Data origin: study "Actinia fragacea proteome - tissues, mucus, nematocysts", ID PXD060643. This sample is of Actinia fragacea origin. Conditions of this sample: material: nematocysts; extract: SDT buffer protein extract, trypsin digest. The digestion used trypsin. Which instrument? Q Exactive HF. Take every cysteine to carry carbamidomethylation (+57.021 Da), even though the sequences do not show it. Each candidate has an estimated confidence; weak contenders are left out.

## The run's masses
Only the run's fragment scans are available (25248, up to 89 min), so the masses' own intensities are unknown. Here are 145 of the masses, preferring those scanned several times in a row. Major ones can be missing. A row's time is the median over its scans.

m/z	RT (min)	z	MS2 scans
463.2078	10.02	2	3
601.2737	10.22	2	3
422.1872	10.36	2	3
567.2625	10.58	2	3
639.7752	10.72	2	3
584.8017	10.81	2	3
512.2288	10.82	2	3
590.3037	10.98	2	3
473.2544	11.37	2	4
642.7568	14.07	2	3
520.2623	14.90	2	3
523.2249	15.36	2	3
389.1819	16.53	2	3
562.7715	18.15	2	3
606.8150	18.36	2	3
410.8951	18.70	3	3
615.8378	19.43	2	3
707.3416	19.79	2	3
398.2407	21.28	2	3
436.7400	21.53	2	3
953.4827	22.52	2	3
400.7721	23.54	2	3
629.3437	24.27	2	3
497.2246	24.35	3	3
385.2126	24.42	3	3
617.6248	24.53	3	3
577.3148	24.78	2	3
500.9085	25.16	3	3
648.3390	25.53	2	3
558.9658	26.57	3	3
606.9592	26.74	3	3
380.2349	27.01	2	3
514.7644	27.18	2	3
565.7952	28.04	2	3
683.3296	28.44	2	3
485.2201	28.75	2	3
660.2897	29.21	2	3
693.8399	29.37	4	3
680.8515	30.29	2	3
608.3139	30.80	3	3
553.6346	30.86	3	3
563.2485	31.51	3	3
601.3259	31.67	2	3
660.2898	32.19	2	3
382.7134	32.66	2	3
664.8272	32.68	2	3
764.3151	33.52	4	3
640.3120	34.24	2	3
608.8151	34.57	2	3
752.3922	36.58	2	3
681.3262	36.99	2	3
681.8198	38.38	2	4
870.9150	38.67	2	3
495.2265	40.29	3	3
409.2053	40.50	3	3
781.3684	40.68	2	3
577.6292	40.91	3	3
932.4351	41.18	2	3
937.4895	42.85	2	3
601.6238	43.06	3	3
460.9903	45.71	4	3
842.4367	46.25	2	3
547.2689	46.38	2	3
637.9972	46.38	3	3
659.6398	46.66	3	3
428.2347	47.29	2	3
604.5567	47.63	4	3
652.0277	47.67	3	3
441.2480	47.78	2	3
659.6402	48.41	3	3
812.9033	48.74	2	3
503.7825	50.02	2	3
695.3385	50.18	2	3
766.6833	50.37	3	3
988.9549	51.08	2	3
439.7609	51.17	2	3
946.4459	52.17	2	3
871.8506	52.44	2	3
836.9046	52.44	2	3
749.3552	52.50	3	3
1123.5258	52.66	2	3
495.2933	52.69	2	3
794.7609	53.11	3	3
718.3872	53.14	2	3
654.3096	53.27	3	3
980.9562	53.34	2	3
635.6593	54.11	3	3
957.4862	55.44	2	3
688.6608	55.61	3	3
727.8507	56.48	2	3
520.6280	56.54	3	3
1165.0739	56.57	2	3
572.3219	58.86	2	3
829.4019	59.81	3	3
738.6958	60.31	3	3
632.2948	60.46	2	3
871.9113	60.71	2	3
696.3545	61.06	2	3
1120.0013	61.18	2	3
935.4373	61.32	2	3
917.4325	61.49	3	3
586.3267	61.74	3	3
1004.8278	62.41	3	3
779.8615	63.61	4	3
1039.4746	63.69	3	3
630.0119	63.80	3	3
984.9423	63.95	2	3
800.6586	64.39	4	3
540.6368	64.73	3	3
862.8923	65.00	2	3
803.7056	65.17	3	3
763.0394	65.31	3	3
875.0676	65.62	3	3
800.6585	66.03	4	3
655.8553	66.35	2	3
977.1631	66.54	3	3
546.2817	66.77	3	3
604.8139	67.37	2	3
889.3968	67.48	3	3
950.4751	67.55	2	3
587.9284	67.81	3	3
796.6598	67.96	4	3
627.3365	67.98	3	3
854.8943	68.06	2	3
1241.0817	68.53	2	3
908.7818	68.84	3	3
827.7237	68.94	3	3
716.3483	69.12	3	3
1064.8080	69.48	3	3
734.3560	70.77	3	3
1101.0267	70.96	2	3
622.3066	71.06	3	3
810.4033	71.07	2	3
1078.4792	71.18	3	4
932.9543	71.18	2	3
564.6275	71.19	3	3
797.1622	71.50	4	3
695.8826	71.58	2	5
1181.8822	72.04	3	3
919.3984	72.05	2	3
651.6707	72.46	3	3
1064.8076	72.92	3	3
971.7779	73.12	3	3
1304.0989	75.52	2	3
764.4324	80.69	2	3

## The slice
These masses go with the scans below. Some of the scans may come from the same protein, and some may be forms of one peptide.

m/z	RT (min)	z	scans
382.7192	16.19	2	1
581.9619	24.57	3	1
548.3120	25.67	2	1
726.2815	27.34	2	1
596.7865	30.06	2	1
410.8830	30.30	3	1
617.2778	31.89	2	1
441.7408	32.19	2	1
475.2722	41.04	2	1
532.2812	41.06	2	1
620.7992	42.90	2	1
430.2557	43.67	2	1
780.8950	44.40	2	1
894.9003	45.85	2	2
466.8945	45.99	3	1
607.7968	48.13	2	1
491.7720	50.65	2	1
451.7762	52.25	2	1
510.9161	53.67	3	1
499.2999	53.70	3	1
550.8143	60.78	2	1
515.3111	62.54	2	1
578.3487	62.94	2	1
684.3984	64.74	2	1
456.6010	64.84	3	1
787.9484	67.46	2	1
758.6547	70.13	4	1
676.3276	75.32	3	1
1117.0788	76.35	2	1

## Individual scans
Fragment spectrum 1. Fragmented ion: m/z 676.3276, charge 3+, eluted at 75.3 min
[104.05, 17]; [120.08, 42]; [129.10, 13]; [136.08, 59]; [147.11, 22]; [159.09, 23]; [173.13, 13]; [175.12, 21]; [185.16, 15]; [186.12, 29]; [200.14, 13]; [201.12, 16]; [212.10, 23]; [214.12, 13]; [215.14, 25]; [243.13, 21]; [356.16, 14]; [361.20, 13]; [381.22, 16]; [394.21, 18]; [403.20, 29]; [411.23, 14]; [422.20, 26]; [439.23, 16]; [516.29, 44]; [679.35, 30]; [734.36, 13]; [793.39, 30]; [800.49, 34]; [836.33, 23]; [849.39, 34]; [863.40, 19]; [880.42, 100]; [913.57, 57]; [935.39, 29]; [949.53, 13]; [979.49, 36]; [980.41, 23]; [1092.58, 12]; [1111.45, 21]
Likeliest peptide: LSDEEFDVLVSNYINNR - confident
Assignments: y1 = 175.12 | y3 = 403.20 | y4 = 516.29 | y5 = 679.35 | y6 = 793.39 | y7 = 880.42 | y8 = 979.49 | y9 = 1092.58 | b2 = 201.12 | b7 = 836.33 | b8 = 935.39 | y7-NH3 = 863.40 | a2 = 173.13 | imm(F) = 120.08 | imm(Y) = 136.08

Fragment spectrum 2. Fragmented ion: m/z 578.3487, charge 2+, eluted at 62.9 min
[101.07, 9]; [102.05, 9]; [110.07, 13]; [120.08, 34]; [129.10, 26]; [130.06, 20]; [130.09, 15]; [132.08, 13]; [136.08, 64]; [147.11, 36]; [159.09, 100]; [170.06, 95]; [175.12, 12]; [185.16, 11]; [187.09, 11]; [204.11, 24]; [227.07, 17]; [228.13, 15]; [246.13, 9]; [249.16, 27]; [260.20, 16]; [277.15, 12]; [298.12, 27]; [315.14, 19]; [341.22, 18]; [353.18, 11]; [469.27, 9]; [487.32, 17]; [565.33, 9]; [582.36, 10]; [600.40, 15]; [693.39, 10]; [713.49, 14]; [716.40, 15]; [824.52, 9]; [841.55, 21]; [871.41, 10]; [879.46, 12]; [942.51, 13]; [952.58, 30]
Likeliest peptide: WQQIINLIK - confident
Assignments: y1 = 147.11 | y2 = 260.20 | y4 = 487.32 | y5 = 600.40 | y6 = 713.49 | y7 = 841.55 | b2 = 315.14 | y1-H2O = 129.10 | y1-NH3 = 130.09 | y7-NH3 = 824.52 | y8-NH3 = 952.58 | b2-NH3 = 298.12 | b7-NH3 = 879.46 | int(IIN) = 341.22 | int(QIIN) = 469.27 | imm(Q) = 101.07 | imm(W) = 159.09

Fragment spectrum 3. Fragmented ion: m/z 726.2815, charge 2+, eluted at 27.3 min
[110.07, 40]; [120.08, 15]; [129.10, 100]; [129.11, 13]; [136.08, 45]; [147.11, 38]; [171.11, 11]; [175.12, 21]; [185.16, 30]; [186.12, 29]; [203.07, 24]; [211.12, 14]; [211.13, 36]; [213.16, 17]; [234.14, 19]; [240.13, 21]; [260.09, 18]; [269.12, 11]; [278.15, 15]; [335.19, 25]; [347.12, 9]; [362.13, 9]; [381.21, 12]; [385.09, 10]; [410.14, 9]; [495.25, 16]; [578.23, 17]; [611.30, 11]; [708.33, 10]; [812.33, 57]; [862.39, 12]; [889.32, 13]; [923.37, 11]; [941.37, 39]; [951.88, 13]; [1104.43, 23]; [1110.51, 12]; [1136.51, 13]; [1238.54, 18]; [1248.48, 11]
Likeliest peptide: SDGSYESFQCDR as its M+1 isotope - confident
Assignments: y1 = 175.12 | y4 = 578.23 | y6 = 812.33 | y7 = 941.37 | y8 = 1104.43 | y10 = 1248.48 | b2 = 203.07 | b3 = 260.09 | b4 = 347.12 | y7-H2O = 923.37 | imm(F) = 120.08 | imm(Y) = 136.08

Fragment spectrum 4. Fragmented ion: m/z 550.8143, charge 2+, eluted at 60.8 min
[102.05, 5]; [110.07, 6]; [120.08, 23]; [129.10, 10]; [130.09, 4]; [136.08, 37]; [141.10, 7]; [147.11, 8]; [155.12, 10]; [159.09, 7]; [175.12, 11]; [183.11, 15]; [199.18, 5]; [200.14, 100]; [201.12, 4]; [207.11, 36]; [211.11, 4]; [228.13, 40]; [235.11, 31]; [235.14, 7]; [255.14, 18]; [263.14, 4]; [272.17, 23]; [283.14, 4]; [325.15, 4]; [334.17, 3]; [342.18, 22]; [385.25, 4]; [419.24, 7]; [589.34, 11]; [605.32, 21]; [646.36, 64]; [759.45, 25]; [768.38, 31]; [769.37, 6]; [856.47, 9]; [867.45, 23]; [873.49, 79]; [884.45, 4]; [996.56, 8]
Likeliest peptide: NINLGGFIPR - confident
Assignments: y1 = 175.12 | y2 = 272.17 | y3 = 385.25 | y5 = 589.34 | y6 = 646.36 | y7 = 759.45 | y8 = 873.49 | b2 = 228.13 | b3 = 342.18 | y2-NH3 = 255.14 | y8-NH3 = 856.47 | b2-NH3 = 211.11 | b3-NH3 = 325.15 | a2 = 200.14 | imm(F) = 120.08

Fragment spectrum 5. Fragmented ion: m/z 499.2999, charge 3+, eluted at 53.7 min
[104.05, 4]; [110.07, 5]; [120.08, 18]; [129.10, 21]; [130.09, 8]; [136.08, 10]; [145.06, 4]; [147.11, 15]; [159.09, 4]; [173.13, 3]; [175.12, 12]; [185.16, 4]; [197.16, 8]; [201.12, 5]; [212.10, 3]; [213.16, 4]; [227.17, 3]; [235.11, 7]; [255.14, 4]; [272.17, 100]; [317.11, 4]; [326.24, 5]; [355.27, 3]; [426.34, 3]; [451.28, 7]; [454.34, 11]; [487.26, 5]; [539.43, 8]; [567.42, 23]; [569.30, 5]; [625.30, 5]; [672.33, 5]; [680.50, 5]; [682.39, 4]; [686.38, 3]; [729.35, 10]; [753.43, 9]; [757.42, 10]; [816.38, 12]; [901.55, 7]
Likeliest peptide: KILVILSGGDLDPR - confident
Assignments: y1 = 175.12 | y2 = 272.17 | y6 = 672.33 | y7 = 729.35 | y8 = 816.38 | b3 = 355.27 | b4 = 454.34 | b5 = 567.42 | b6 = 680.50 | y2-NH3 = 255.14 | a4 = 426.34 | a5 = 539.43 | int(SG) = 145.06 | int(LS-CO) = 173.13 | int(LV-CO) = 185.16 | int(LS) = 201.12 | int(LV) = 213.16 | int(IL) = 227.17 | int(SGGD) = 317.11 | int(ILV) = 326.24

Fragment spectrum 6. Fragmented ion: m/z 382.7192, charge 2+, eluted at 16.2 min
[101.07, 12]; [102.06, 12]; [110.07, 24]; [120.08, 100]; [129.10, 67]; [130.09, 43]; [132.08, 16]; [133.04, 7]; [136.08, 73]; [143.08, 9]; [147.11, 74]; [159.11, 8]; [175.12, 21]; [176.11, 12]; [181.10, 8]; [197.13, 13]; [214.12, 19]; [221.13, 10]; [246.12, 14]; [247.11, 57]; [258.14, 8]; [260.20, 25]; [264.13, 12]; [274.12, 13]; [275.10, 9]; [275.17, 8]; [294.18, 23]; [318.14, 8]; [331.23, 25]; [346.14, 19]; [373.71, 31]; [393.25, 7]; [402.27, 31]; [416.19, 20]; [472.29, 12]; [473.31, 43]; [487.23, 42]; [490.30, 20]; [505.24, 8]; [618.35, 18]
Likeliest peptide: QYAAALK - confident
Assignments: y1 = 147.11 | y2 = 260.20 | y3 = 331.23 | y4 = 402.27 | y5 = 473.31 | b5 = 505.24 | y1-H2O = 129.10 | y1-NH3 = 130.09 | b2-H2O = 274.12 | b2-NH3 = 275.10 | b3-NH3 = 346.14 | b4-H2O = 416.19 | b5-H2O = 487.23 | a1 = 101.07 | a2 = 264.13 | precursor-H2O++ = 373.71 | int(AA) = 143.08 | int(AAA) = 214.12 | imm(Y) = 136.08

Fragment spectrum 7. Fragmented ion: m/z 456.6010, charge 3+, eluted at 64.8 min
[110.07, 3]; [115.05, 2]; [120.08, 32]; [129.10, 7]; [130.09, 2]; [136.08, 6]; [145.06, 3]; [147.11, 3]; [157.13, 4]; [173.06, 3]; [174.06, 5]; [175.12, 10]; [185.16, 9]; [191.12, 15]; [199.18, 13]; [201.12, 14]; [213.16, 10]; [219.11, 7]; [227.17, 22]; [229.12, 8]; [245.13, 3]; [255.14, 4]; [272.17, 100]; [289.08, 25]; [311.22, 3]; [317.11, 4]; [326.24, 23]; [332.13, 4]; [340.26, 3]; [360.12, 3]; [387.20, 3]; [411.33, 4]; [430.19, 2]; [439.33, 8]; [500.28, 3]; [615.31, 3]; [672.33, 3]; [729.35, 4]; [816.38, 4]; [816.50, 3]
Relative to scan 5, this peptide measures about 128.10 Da lighter. The peaks in common include scan 5's y1, y2, y6, y7 and y8. Moved by the same mass: that scan's b3 to 227.17 (b2 here), b4 to 326.24 (b3 here), b5 to 439.33 (b4 here).
Likeliest peptide: ILVILSGGDLDPR - confident
Assignments: y1 = 175.12 | y2 = 272.17 | y3 = 387.20 | y4 = 500.28 | y5 = 615.31 | y6 = 672.33 | y7 = 729.35 | y8 = 816.38 | b2 = 227.17 | b3 = 326.24 | b4 = 439.33 | y2-NH3 = 255.14 | a2 = 199.18 | a4 = 411.33 | int(GG) = 115.05 | int(SG) = 145.06 | int(GD) = 173.06 | int(LV-CO) = 185.16 | int(LS) = 201.12 | int(LV) = 213.16 | int(DL) = 229.12 | int(SGGD) = 317.11

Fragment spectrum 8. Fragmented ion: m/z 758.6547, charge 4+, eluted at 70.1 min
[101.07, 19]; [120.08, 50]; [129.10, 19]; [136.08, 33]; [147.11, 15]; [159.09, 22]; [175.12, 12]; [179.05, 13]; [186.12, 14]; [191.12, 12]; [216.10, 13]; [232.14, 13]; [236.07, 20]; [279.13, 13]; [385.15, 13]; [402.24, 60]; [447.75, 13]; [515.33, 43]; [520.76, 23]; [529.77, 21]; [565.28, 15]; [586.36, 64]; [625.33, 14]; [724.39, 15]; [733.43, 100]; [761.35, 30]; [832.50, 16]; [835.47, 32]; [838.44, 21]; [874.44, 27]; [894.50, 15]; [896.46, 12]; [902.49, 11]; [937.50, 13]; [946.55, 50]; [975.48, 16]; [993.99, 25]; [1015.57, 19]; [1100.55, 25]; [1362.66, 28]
Likeliest peptide: DRGPYTALTTASQPLKDNGVNVFALGIGR - confident
Assignments: y1 = 175.12 | y2 = 232.14 | y4 = 402.24 | y5 = 515.33 | y6 = 586.36 | y7 = 733.43 | y8 = 832.50 | y9 = 946.55 | y16++ = 835.47 | b7 = 761.35 | b8 = 874.44 | b9 = 975.48 | b13 = 1362.66 | b19++ = 993.99 | b21++ = 1100.55 | b26+++ = 896.46 | b10-H2O++ = 529.77 | b11-H2O++ = 565.28 | int(SQ) = 216.10 | int(PLKDNG) = 625.33 | imm(Q) = 101.07 | imm(F) = 120.08 | imm(Y) = 136.08

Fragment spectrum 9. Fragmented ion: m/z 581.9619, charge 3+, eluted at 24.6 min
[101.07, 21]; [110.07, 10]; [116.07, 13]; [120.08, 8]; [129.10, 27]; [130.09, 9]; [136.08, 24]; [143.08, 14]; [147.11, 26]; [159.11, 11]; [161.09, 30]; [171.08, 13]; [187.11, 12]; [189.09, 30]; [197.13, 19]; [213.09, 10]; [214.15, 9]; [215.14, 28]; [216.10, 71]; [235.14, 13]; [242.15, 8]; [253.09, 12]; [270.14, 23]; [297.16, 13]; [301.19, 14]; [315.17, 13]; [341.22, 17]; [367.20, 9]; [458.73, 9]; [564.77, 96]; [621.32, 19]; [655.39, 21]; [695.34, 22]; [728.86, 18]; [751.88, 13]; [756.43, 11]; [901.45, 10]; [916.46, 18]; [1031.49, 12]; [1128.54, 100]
Likeliest peptide: TSVSQIPDCTGTRPPK - confident
Assignments: y1 = 147.11 | y3 = 341.22 | y6 = 655.39 | y7 = 756.43 | y8 = 916.46 | y8++ = 458.73 | y9 = 1031.49 | y10 = 1128.54 | y10++ = 564.77 | y11++ = 621.32 | y13++ = 728.86 | b2 = 189.09 | y1-H2O = 129.10 | y1-NH3 = 130.09 | b2-H2O = 171.08 | b3-H2O = 270.14 | a2 = 161.09 | int(SV-CO) = 159.11 | int(SV) = 187.11 | int(PD) = 213.09 | int(QI-CO) = 214.15 | int(SQ) = 216.10 | int(QI) = 242.15 | int(VSQ-H2O) = 297.16 | int(VSQ) = 315.17 | imm(Q) = 101.07

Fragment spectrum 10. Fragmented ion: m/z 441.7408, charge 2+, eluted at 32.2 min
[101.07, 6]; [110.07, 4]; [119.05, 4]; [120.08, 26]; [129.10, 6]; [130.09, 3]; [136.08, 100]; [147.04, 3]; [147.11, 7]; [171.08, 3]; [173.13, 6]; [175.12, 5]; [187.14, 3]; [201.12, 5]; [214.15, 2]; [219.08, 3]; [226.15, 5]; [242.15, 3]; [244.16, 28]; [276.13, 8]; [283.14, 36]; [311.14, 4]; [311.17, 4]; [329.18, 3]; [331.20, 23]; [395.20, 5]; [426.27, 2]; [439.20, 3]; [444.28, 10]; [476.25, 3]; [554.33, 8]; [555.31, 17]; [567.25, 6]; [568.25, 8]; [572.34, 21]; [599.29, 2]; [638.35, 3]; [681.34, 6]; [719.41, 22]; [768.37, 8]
Likeliest peptide: YFQISPK - confident
Assignments: y1 = 147.11 | y2 = 244.16 | y3 = 331.20 | y4 = 444.28 | y5 = 572.34 | y6 = 719.41 | b2 = 311.14 | b3 = 439.20 | y1-H2O = 129.10 | y1-NH3 = 130.09 | y2-H2O = 226.15 | y4-H2O = 426.27 | y5-H2O = 554.33 | y5-NH3 = 555.31 | a2 = 283.14 | int(IS-CO) = 173.13 | int(IS) = 201.12 | int(QI-CO) = 214.15 | int(QI) = 242.15 | int(FQ) = 276.13 | int(QIS-H2O) = 311.17 | int(QIS) = 329.18 | int(FQIS) = 476.25 | imm(Q) = 101.07 | imm(F) = 120.08 | imm(Y) = 136.08

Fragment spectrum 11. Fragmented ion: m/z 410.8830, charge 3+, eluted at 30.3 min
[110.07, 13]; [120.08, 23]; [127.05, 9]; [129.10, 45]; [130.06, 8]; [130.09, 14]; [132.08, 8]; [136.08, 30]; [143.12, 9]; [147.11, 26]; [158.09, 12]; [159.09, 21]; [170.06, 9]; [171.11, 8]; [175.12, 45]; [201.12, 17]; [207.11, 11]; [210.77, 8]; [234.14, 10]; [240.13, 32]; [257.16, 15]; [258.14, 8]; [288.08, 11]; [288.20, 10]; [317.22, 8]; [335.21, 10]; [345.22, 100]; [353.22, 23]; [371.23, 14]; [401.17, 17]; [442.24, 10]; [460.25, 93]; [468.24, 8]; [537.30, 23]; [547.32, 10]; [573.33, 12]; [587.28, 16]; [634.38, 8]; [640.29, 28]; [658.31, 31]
Likeliest peptide: KTPEDSISPTR - leaning
Assignments: y1 = 175.12 | y4 = 460.25 | y5 = 573.33 | b6 = 658.31 | y1-NH3 = 158.09 | y4-H2O = 442.24 | b6-H2O = 640.29

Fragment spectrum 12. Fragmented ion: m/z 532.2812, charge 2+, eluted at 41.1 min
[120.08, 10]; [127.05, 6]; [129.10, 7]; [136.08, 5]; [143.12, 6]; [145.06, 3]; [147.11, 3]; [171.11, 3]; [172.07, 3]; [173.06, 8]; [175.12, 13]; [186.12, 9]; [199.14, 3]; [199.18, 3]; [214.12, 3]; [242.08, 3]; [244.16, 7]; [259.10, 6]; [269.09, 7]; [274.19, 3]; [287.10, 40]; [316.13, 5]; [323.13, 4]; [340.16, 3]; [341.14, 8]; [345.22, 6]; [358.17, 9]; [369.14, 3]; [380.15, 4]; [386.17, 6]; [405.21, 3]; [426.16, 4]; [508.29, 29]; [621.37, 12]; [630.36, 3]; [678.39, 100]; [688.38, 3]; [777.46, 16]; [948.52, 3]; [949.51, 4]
Likeliest peptide: N[Deamidated]GNVGIYAVR - fairly confident / NGN[Deamidated]VGIYAVR - doubtful
The fragments leave the site open.
Assignments, assuming the first: y1 = 175.12 | y2 = 274.19 | y3 = 345.22 | y4 = 508.29 | y5 = 621.37 | y6 = 678.39 | y7 = 777.46 | y9 = 948.52 | b2 = 173.06 | b3 = 287.10 | b4 = 386.17 | b3-H2O = 269.09 | b4-NH3 = 369.14 | b5-NH3 = 426.16 | a2 = 145.06 | a3 = 259.10 | a4 = 358.17 | int(GI-CO) = 143.12 | int(GI) = 171.11 | int(GN) = 172.07 | int(NV-CO) = 186.12 | int(NV) = 214.12 | int(GIYA) = 405.21 | imm(Y) = 136.08

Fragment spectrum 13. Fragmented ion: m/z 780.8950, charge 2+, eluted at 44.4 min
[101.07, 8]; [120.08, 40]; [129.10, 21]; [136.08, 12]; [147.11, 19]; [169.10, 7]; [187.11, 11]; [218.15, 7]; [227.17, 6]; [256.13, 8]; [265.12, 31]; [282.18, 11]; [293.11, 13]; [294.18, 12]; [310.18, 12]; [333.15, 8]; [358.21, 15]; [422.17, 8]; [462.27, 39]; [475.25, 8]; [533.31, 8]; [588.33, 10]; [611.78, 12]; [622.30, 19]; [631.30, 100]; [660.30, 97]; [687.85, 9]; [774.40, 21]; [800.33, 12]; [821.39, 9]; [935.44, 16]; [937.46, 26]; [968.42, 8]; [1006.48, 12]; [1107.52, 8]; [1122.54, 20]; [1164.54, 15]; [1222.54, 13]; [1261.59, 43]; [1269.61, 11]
Likeliest peptide: VSLPGTANCQAPAFK - confident
Assignments: y1 = 147.11 | y2 = 294.18 | y4 = 462.27 | y5 = 533.31 | y7 = 821.39 | y8 = 935.44 | y9 = 1006.48 | y10 = 1107.52 | y11 = 1164.54 | y12 = 1261.59 | y12++ = 631.30 | y13++ = 687.85 | b2 = 187.11 | y1-H2O = 129.10 | y12-H2O++ = 622.30 | b2-H2O = 169.10 | b3-H2O = 282.18 | int(PGT) = 256.13 | imm(Q) = 101.07 | imm(F) = 120.08

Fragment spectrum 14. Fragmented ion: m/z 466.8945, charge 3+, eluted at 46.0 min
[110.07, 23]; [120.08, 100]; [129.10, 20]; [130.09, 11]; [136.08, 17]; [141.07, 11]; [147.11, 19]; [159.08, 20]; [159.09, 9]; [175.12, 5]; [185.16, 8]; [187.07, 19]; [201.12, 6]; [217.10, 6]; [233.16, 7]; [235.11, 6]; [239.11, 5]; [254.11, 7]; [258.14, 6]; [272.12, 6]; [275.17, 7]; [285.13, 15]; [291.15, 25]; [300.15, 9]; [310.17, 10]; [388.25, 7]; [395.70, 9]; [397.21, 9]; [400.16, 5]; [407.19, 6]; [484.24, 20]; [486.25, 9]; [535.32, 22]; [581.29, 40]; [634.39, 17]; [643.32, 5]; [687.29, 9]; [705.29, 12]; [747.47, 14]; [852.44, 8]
Likeliest peptide: FDFHTGIPSSYK - confident
Assignments: y1 = 147.11 | y2 = 310.17 | y3 = 397.21 | y4 = 484.24 | y5 = 581.29 | y5++ = 291.15 | y8 = 852.44 | b6 = 705.29 | y1-H2O = 129.10 | y1-NH3 = 130.09 | y9-H2O++ = 486.25 | b6-H2O = 687.29 | a2 = 235.11 | int(TG-H2O) = 141.07 | int(TG) = 159.08 | int(HT) = 239.11 | int(PSS-H2O) = 254.11 | int(PSS) = 272.12 | int(FH) = 285.13 | int(DFH) = 400.16 | imm(H) = 110.07 | imm(F) = 120.08 | imm(Y) = 136.08

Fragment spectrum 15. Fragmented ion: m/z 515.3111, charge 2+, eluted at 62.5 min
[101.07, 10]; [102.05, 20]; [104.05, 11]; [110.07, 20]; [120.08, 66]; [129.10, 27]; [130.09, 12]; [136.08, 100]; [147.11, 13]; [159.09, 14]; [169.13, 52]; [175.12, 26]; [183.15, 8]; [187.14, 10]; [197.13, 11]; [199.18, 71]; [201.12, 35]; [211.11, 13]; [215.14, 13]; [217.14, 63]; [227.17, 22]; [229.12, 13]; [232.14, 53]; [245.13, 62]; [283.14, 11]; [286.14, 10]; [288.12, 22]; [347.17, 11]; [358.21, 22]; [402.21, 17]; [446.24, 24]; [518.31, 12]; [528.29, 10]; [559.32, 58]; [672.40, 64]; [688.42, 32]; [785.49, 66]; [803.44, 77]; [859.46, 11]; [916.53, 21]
Likeliest peptide: LMILLVDGR - confident
Assignments: y1 = 175.12 | y2 = 232.14 | y3 = 347.17 | y4 = 446.24 | y5 = 559.32 | y6 = 672.40 | y7 = 785.49 | y8 = 916.53 | b2 = 245.13 | b3 = 358.21 | a2 = 217.14 | imm(M) = 104.05

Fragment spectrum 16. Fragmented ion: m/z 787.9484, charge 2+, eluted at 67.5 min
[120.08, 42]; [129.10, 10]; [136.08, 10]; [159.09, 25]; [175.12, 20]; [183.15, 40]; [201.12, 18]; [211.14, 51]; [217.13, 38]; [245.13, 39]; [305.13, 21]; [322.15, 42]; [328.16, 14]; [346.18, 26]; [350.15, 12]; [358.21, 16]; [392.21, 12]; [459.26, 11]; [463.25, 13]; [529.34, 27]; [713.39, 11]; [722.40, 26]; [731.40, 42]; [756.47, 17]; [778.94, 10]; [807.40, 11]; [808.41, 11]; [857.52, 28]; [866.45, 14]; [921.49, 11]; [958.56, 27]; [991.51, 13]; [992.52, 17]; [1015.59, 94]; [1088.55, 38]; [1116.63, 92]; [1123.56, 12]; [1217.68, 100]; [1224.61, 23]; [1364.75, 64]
Likeliest peptide: LPFTTGTTNIGLALR - confident
Assignments: y1 = 175.12 | y5 = 529.34 | y7 = 756.47 | y8 = 857.52 | y9 = 958.56 | y10 = 1015.59 | y11 = 1116.63 | y12 = 1217.68 | y13 = 1364.75 | y14++ = 731.40 | b2 = 211.14 | b3 = 358.21 | b4 = 459.26 | y14-H2O++ = 722.40 | a2 = 183.15 | precursor-H2O++ = 778.94 | int(PF-CO) = 217.13 | int(PF) = 245.13 | int(PFT-H2O) = 328.16 | int(PFT) = 346.18 | imm(F) = 120.08

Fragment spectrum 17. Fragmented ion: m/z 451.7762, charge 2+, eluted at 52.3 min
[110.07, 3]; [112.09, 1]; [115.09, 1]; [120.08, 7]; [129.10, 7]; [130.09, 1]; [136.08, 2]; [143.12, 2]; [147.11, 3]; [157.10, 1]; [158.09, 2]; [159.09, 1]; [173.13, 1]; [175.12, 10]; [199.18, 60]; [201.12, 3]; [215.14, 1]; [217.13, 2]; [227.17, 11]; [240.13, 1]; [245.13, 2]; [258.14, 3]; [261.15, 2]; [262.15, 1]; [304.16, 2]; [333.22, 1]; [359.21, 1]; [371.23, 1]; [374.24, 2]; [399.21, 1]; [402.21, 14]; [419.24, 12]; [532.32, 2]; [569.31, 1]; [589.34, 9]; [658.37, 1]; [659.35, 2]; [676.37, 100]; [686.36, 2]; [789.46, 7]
Likeliest peptide: LISGLPFR - confident
Assignments: y1 = 175.12 | y3 = 419.24 | y4 = 532.32 | y5 = 589.34 | y6 = 676.37 | y7 = 789.46 | b2 = 227.17 | b4 = 371.23 | y1-NH3 = 158.09 | y3-NH3 = 402.21 | y6-H2O = 658.37 | y6-NH3 = 659.35 | a2 = 199.18 | int(IS-CO) = 173.13 | int(IS) = 201.12 | int(PF-CO) = 217.13 | int(ISG-H2O) = 240.13 | int(PF) = 245.13 | int(ISG) = 258.14 | imm(R-NH3) = 112.09 | imm(F) = 120.08

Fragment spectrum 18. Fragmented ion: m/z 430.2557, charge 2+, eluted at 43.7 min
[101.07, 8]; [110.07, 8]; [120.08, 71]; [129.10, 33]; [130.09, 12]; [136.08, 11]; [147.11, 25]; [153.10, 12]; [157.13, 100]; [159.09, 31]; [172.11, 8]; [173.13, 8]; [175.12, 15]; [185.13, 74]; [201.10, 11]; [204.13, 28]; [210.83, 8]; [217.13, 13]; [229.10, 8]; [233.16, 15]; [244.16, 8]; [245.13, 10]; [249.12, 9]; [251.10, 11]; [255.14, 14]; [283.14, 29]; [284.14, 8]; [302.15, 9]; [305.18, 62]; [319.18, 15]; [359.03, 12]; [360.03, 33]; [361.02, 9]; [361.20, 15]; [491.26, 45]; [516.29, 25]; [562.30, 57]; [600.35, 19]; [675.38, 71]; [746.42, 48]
Likeliest peptide: LALAWTGK - confident
Assignments: y1 = 147.11 | y2 = 204.13 | y3 = 305.18 | y4 = 491.26 | y5 = 562.30 | y6 = 675.38 | y7 = 746.42 | b2 = 185.13 | y1-H2O = 129.10 | y1-NH3 = 130.09 | a2 = 157.13 | imm(W) = 159.09

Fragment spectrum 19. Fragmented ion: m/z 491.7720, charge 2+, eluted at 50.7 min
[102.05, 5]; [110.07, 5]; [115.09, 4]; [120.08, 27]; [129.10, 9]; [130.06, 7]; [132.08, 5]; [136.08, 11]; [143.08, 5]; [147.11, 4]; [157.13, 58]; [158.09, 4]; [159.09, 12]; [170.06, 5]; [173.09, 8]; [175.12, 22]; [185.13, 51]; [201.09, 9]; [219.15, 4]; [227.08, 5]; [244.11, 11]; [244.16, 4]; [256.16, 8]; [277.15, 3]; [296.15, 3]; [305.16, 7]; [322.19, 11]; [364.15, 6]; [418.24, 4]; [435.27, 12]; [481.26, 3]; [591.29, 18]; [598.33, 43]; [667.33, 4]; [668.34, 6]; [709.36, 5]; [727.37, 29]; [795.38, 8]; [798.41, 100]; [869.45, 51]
Likeliest peptide: LAAEYLFR - confident
Assignments: y1 = 175.12 | y2 = 322.19 | y3 = 435.27 | y4 = 598.33 | y5 = 727.37 | y6 = 798.41 | y7 = 869.45 | b2 = 185.13 | b3 = 256.16 | y1-NH3 = 158.09 | y2-NH3 = 305.16 | y3-NH3 = 418.24 | y5-H2O = 709.36 | a2 = 157.13 | int(AA-CO) = 115.09 | int(AA) = 143.08 | int(AE-CO) = 173.09 | int(AE) = 201.09 | int(YL) = 277.15 | int(AEY) = 364.15 | imm(E) = 102.05 | imm(F) = 120.08 | imm(Y) = 136.08

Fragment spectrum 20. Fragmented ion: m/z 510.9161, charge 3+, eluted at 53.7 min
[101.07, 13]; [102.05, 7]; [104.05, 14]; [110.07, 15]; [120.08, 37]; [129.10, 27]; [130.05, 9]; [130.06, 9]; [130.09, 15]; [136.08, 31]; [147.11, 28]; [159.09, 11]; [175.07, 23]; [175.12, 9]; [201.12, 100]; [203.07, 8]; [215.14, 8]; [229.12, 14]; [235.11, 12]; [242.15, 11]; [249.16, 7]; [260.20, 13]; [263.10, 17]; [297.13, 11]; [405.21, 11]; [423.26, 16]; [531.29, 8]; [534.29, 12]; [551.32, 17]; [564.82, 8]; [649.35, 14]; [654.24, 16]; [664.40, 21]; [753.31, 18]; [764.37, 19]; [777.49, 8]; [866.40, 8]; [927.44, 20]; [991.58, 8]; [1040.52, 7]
Likeliest peptide: DIFDLYDTSGKEK - confident
Assignments: y1 = 147.11 | y6 = 649.35 | y7 = 764.37 | y8 = 927.44 | y9 = 1040.52 | b2 = 229.12 | y1-H2O = 129.10 | y1-NH3 = 130.09 | a2 = 201.12 | int(FD-CO) = 235.11 | int(FD) = 263.10 | imm(E) = 102.05 | imm(F) = 120.08 | imm(Y) = 136.08

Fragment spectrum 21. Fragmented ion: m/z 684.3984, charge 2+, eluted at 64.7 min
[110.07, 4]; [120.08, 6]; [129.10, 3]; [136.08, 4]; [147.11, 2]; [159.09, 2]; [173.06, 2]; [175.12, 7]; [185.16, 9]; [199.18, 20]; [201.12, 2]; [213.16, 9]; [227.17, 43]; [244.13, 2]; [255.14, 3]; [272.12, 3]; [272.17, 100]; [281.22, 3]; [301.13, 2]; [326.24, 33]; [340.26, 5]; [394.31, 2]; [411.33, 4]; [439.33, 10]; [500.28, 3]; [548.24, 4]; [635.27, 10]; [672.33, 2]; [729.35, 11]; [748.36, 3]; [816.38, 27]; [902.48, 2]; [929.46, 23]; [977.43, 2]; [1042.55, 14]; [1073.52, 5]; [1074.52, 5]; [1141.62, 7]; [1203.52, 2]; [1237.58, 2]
Same neutral mass as scan 7, at another charge and at about the same time. Shared peaks include that scan's b3, b4, y1, y2, y4, y6, y7 and y8.
Likeliest peptide: ILVILSGGDLDPR - confident
Assignments: y1 = 175.12 | y2 = 272.17 | y4 = 500.28 | y6 = 672.33 | y7 = 729.35 | y8 = 816.38 | y9 = 929.46 | y10 = 1042.55 | y11 = 1141.62 | b2 = 227.17 | b3 = 326.24 | b4 = 439.33 | y2-NH3 = 255.14 | a2 = 199.18 | a4 = 411.33 | int(GD) = 173.06 | int(LV-CO) = 185.16 | int(LS) = 201.12 | int(LV) = 213.16

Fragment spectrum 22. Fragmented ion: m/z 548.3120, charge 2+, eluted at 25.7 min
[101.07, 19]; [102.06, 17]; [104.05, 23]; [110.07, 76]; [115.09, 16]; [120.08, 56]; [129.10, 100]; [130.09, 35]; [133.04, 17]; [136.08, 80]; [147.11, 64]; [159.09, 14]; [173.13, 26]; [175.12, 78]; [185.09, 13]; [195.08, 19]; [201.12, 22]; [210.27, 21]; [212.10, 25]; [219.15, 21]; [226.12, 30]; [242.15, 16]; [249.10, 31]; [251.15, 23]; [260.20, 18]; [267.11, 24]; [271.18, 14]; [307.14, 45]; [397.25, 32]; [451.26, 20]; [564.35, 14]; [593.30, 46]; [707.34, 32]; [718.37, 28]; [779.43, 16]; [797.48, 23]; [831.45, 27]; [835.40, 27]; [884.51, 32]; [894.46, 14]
Likeliest peptide: NPSSSLIHIK - confident
Assignments: y1 = 147.11 | y2 = 260.20 | y3 = 397.25 | y7 = 797.48 | y8 = 884.51 | b2 = 212.10 | y1-H2O = 129.10 | y1-NH3 = 130.09 | b2-NH3 = 195.08 | int(SLIH) = 451.26 | imm(H) = 110.07

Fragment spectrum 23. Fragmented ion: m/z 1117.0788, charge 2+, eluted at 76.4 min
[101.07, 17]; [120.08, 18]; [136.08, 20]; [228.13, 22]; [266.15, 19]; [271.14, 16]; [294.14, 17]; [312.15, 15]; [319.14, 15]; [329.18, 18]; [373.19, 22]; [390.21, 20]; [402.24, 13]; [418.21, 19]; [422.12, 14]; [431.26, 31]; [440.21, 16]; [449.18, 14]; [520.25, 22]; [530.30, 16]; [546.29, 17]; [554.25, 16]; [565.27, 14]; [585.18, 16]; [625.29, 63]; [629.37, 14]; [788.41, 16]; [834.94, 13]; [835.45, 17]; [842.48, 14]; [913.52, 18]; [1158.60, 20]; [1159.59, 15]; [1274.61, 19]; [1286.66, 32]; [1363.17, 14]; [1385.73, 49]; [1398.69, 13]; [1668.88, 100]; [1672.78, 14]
Likeliest peptide: VGNFFPSVVQNMANVVQGAVR - confident
Assignments: y4 = 402.24 | y5 = 530.30 | y6 = 629.37 | y8 = 842.48 | y9 = 913.52 | y11 = 1158.60 | y12 = 1286.66 | y13 = 1385.73 | y16 = 1668.88 | y16++ = 834.94 | b3 = 271.14 | b4 = 418.21 | b5 = 565.27 | a4 = 390.21 | int(VQ) = 228.13 | int(GNF) = 319.14 | imm(Q) = 101.07 | imm(F) = 120.08 | y16++ isotope = 835.45

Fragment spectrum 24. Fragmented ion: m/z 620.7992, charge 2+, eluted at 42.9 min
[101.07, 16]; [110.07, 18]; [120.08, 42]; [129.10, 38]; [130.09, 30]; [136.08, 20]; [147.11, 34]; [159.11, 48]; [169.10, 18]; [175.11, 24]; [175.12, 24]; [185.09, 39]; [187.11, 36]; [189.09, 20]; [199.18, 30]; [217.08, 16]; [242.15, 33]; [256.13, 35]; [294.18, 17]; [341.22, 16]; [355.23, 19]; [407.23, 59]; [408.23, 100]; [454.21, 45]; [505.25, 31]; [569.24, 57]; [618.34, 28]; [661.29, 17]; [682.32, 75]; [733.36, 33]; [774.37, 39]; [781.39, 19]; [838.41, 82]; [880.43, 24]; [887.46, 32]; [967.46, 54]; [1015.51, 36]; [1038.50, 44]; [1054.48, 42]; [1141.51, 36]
Likeliest peptide: VSSEGVIDCFK - confident
Assignments: y1 = 147.11 | y2 = 294.18 | y3 = 454.21 | y4 = 569.24 | y5 = 682.32 | y6 = 781.39 | y7 = 838.41 | y8 = 967.46 | y9 = 1054.48 | y10 = 1141.51 | b2 = 187.11 | y1-H2O = 129.10 | y1-NH3 = 130.09 | b2-H2O = 169.10 | b3-H2O = 256.13 | a2 = 159.11 | int(SE-CO) = 189.09 | int(SE) = 217.08 | imm(F) = 120.08
Likely interfering peptide: IIQILQDNER [z=2] - y1 = 175.12 | b3 = 355.23 | y5 = 661.29 | y6 = 774.37 | y7 = 887.46 | y8 = 1015.51

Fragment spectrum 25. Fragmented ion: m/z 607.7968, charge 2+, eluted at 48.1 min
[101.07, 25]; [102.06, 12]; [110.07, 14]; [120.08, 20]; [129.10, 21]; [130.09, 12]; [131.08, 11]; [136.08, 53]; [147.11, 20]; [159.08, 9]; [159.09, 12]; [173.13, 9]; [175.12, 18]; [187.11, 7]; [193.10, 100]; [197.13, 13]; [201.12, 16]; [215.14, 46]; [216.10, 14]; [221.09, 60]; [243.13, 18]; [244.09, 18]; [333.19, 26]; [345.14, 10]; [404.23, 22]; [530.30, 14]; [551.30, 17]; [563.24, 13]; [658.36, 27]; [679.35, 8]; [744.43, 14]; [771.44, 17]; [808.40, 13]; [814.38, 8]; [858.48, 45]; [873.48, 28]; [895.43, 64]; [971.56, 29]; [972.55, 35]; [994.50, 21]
Likeliest peptide: GYVSEQFAWK - confident
Assignments: y1 = 147.11 | y2 = 333.19 | y3 = 404.23 | y4 = 551.30 | y5 = 679.35 | y6 = 808.40 | y7 = 895.43 | y8 = 994.50 | b2 = 221.09 | y1-H2O = 129.10 | y1-NH3 = 130.09 | a2 = 193.10 | int(VS) = 187.11 | int(SEQ) = 345.14 | imm(Q) = 101.07 | imm(E) = 102.06 | imm(F) = 120.08 | imm(Y) = 136.08 | imm(W) = 159.09
Likely interfering peptide: EILSLQNQLR [z=2] - y1 = 175.12 | b2 = 243.13 | y4 = 530.30 | y5 = 658.36 | y6 = 771.44 | y7 = 858.48 | y8 = 971.56

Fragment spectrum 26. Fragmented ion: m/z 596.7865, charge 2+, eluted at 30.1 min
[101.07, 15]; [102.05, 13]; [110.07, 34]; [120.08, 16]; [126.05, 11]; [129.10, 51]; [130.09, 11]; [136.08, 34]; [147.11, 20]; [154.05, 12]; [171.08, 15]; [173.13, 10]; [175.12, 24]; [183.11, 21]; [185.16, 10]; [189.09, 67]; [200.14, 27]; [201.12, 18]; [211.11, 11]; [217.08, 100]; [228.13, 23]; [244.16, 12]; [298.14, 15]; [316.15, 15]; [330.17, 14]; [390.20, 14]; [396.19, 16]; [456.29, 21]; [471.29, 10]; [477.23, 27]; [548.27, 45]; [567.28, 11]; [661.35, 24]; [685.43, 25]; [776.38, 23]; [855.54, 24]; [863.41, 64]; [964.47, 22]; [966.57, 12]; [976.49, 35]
Likeliest peptide: SELSDIASNEK - confident
Assignments: y1 = 147.11 | y3 = 390.20 | y4 = 477.23 | y5 = 548.27 | y6 = 661.35 | y7 = 776.38 | y8 = 863.41 | y9 = 976.49 | b2 = 217.08 | b3 = 330.17 | y1-H2O = 129.10 | y1-NH3 = 130.09 | a2 = 189.09 | int(LS-CO) = 173.13 | int(LS-H2O) = 183.11 | int(LS) = 201.12 | int(LSD-H2O) = 298.14 | int(LSD) = 316.15 | imm(E) = 102.05

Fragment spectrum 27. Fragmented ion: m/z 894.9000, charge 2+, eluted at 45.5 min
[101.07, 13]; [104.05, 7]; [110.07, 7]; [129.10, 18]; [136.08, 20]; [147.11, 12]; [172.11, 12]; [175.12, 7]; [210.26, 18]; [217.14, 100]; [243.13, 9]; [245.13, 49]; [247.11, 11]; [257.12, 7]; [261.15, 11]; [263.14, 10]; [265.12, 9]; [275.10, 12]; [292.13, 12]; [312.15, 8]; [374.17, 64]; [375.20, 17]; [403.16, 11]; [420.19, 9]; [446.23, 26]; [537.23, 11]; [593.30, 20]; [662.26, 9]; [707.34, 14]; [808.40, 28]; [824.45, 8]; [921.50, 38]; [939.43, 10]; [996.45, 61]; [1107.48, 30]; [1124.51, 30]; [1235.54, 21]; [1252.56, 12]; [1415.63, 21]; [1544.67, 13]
Likeliest peptide: MIEYQQGMTNFANNK - confident
Assignments: y1 = 147.11 | y2 = 261.15 | y3 = 375.20 | y4 = 446.23 | y5 = 593.30 | y6 = 707.34 | y7 = 808.40 | y8 = 939.43 | y9 = 996.45 | y10 = 1124.51 | y11 = 1252.56 | y12 = 1415.63 | y13 = 1544.67 | b2 = 245.13 | b3 = 374.17 | b4 = 537.23 | y1-H2O = 129.10 | y10-NH3 = 1107.48 | y11-NH3 = 1235.54 | a2 = 217.14 | int(IE) = 243.13 | int(QQ) = 257.12 | int(YQ) = 292.13 | int(YQQ) = 420.19 | imm(Q) = 101.07 | imm(M) = 104.05 | imm(Y) = 136.08

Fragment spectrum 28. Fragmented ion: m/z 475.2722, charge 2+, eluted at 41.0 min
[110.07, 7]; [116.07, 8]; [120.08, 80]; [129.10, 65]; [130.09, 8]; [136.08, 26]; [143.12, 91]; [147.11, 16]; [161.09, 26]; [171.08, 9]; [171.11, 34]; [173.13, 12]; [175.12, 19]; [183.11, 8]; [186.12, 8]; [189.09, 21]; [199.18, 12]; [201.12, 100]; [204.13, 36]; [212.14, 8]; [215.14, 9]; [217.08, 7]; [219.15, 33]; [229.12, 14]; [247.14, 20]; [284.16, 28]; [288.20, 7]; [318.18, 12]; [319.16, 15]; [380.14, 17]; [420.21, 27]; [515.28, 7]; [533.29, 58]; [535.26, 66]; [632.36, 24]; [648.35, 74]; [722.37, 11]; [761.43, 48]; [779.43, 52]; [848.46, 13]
Likeliest peptide: AVFVLTDGK - confident
Assignments: y1 = 147.11 | y2 = 204.13 | y3 = 319.16 | y4 = 420.21 | y5 = 533.29 | y6 = 632.36 | y7 = 779.43 | b2 = 171.11 | b3 = 318.18 | y1-H2O = 129.10 | y1-NH3 = 130.09 | y2-H2O = 186.12 | y5-H2O = 515.28 | a2 = 143.12 | int(LT) = 215.14 | int(TD) = 217.08 | int(VF-CO) = 219.15 | int(VF) = 247.14 | imm(F) = 120.08
Likely interfering peptide: TSLLSCIR [z=2] - y1 = 175.12 | b2 = 189.09 | y2 = 288.20 | y4 = 535.26 | y5 = 648.35 | y6 = 761.43 | y7 = 848.46

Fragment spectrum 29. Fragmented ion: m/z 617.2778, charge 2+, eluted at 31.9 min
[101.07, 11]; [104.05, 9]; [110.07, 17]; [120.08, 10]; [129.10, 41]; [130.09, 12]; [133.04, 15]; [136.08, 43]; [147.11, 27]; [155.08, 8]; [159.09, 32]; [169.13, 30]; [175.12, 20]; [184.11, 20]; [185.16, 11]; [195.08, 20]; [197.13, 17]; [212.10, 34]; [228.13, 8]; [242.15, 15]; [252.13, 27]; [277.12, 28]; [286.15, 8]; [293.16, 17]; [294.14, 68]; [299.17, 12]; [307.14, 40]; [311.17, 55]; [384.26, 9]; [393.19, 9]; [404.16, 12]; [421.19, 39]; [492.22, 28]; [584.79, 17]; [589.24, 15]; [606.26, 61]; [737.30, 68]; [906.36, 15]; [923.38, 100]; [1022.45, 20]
Likeliest peptide: none found

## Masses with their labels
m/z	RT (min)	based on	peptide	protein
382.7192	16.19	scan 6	QYAAALK	Uncharacterized protein LOC116307005 (A0A6P8J4T9)
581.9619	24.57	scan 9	TSVSQIPDCTGTRPPK	Uncharacterized protein LOC116307005 (A0A6P8J4T9)
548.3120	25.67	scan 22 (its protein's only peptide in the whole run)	NPSSSLIHIK	Uncharacterized protein LOC116298352 (A0A6P8ICD9) (rests on one peptide)
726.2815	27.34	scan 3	SDGSYESFQCDR as its M+1 isotope	Uncharacterized protein LOC116307005 (A0A6P8J4T9)
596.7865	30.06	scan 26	SELSDIASNEK	Uncharacterized protein LOC116307005 (A0A6P8J4T9)
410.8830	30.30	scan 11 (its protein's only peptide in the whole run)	KTPEDSISPTR (uncertain)	Leucine-rich repeat-containing protein 71-like (A0A6P8HJG7), if the peptide is right (rests on one peptide)
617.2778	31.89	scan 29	unknown	-
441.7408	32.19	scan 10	YFQISPK	Uncharacterized protein LOC116307005 (A0A6P8J4T9)
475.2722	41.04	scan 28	AVFVLTDGK	Uncharacterized protein LOC116307005 (A0A6P8J4T9)
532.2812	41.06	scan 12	N[Deamidated]GNVGIYAVR (site uncertain)	Uncharacterized protein LOC116307005 (A0A6P8J4T9)
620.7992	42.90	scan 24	VSSEGVIDCFK	Myosin-2 essential light chain-like (A0A6P8HQL0)
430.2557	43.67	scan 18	LALAWTGK	Uncharacterized protein LOC116307005 (A0A6P8J4T9)
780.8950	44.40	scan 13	VSLPGTANCQAPAFK	Uncharacterized protein LOC116307005 (A0A6P8J4T9)
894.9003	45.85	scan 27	MIEYQQGMTNFANNK	Uncharacterized protein LOC116307005 (A0A6P8J4T9)
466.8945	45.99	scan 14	FDFHTGIPSSYK	Uncharacterized protein LOC116307005 (A0A6P8J4T9)
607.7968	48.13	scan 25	GYVSEQFAWK	40S ribosomal protein S10-like (A0A6P8J0E9)
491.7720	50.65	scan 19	LAAEYLFR	Uncharacterized protein LOC116307005 (A0A6P8J4T9)
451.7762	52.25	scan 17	LISGLPFR	Uncharacterized protein LOC116307005 (A0A6P8J4T9)
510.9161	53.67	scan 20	DIFDLYDTSGKEK	Myosin-2 essential light chain-like (A0A6P8HQL0)
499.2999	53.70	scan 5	KILVILSGGDLDPR	Uncharacterized protein LOC116307005 (A0A6P8J4T9)
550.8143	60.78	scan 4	NINLGGFIPR	Uncharacterized protein LOC116307005 (A0A6P8J4T9)
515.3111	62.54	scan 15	LMILLVDGR	Uncharacterized protein LOC116307005 (A0A6P8J4T9)
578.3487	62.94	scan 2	WQQIINLIK	Uncharacterized protein LOC116307005 (A0A6P8J4T9)
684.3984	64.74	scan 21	ILVILSGGDLDPR	Uncharacterized protein LOC116307005 (A0A6P8J4T9)
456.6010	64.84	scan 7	ILVILSGGDLDPR	Uncharacterized protein LOC116307005 (A0A6P8J4T9)
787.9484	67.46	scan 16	LPFTTGTTNIGLALR	Uncharacterized protein LOC116307005 (A0A6P8J4T9)
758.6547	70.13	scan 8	DRGPYTALTTASQPLKDNGVNVFALGIGR	Uncharacterized protein LOC116307005 (A0A6P8J4T9)
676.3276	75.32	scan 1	LSDEEFDVLVSNYINNR	Myosin-2 essential light chain-like (A0A6P8HQL0)
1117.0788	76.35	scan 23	VGNFFPSVVQNMANVVQGAVR	Uncharacterized protein LOC116307005 (A0A6P8J4T9)

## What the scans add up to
- Scans 1, 20 and 24: 3 peptides of Myosin-2 essential light chain-like (LOC116291873, A0A6P8HQL0, Actinia tenebrosa). These scans cover residues 16-28, 85-95 and 121-137 of its 152 residues.
- Scans 2, 3, 4, 5, 6, 7, 8, 9, 10, 12, 13, 14, 15, 16, 17, 18, 19, 21, 23, 26, 27 and 28: 21 peptides of Uncharacterized protein LOC116307005 (LOC116307005, A0A6P8J4T9, Actinia tenebrosa). These scans cover residues 4081-4088, 4695-4709, 4721-4735, 4961-4981, 5047-5058, 5084-5091, 5264-5271, 5314-5342, 5406-5414, 5661-5675, 5695-5703, 5867-5876, 6016-6027, 6182-6197, 6203-6209, 6499-6507, 7069-7079, 7459-7472, 7486-7495 and 7599-7605 of its 7743 residues.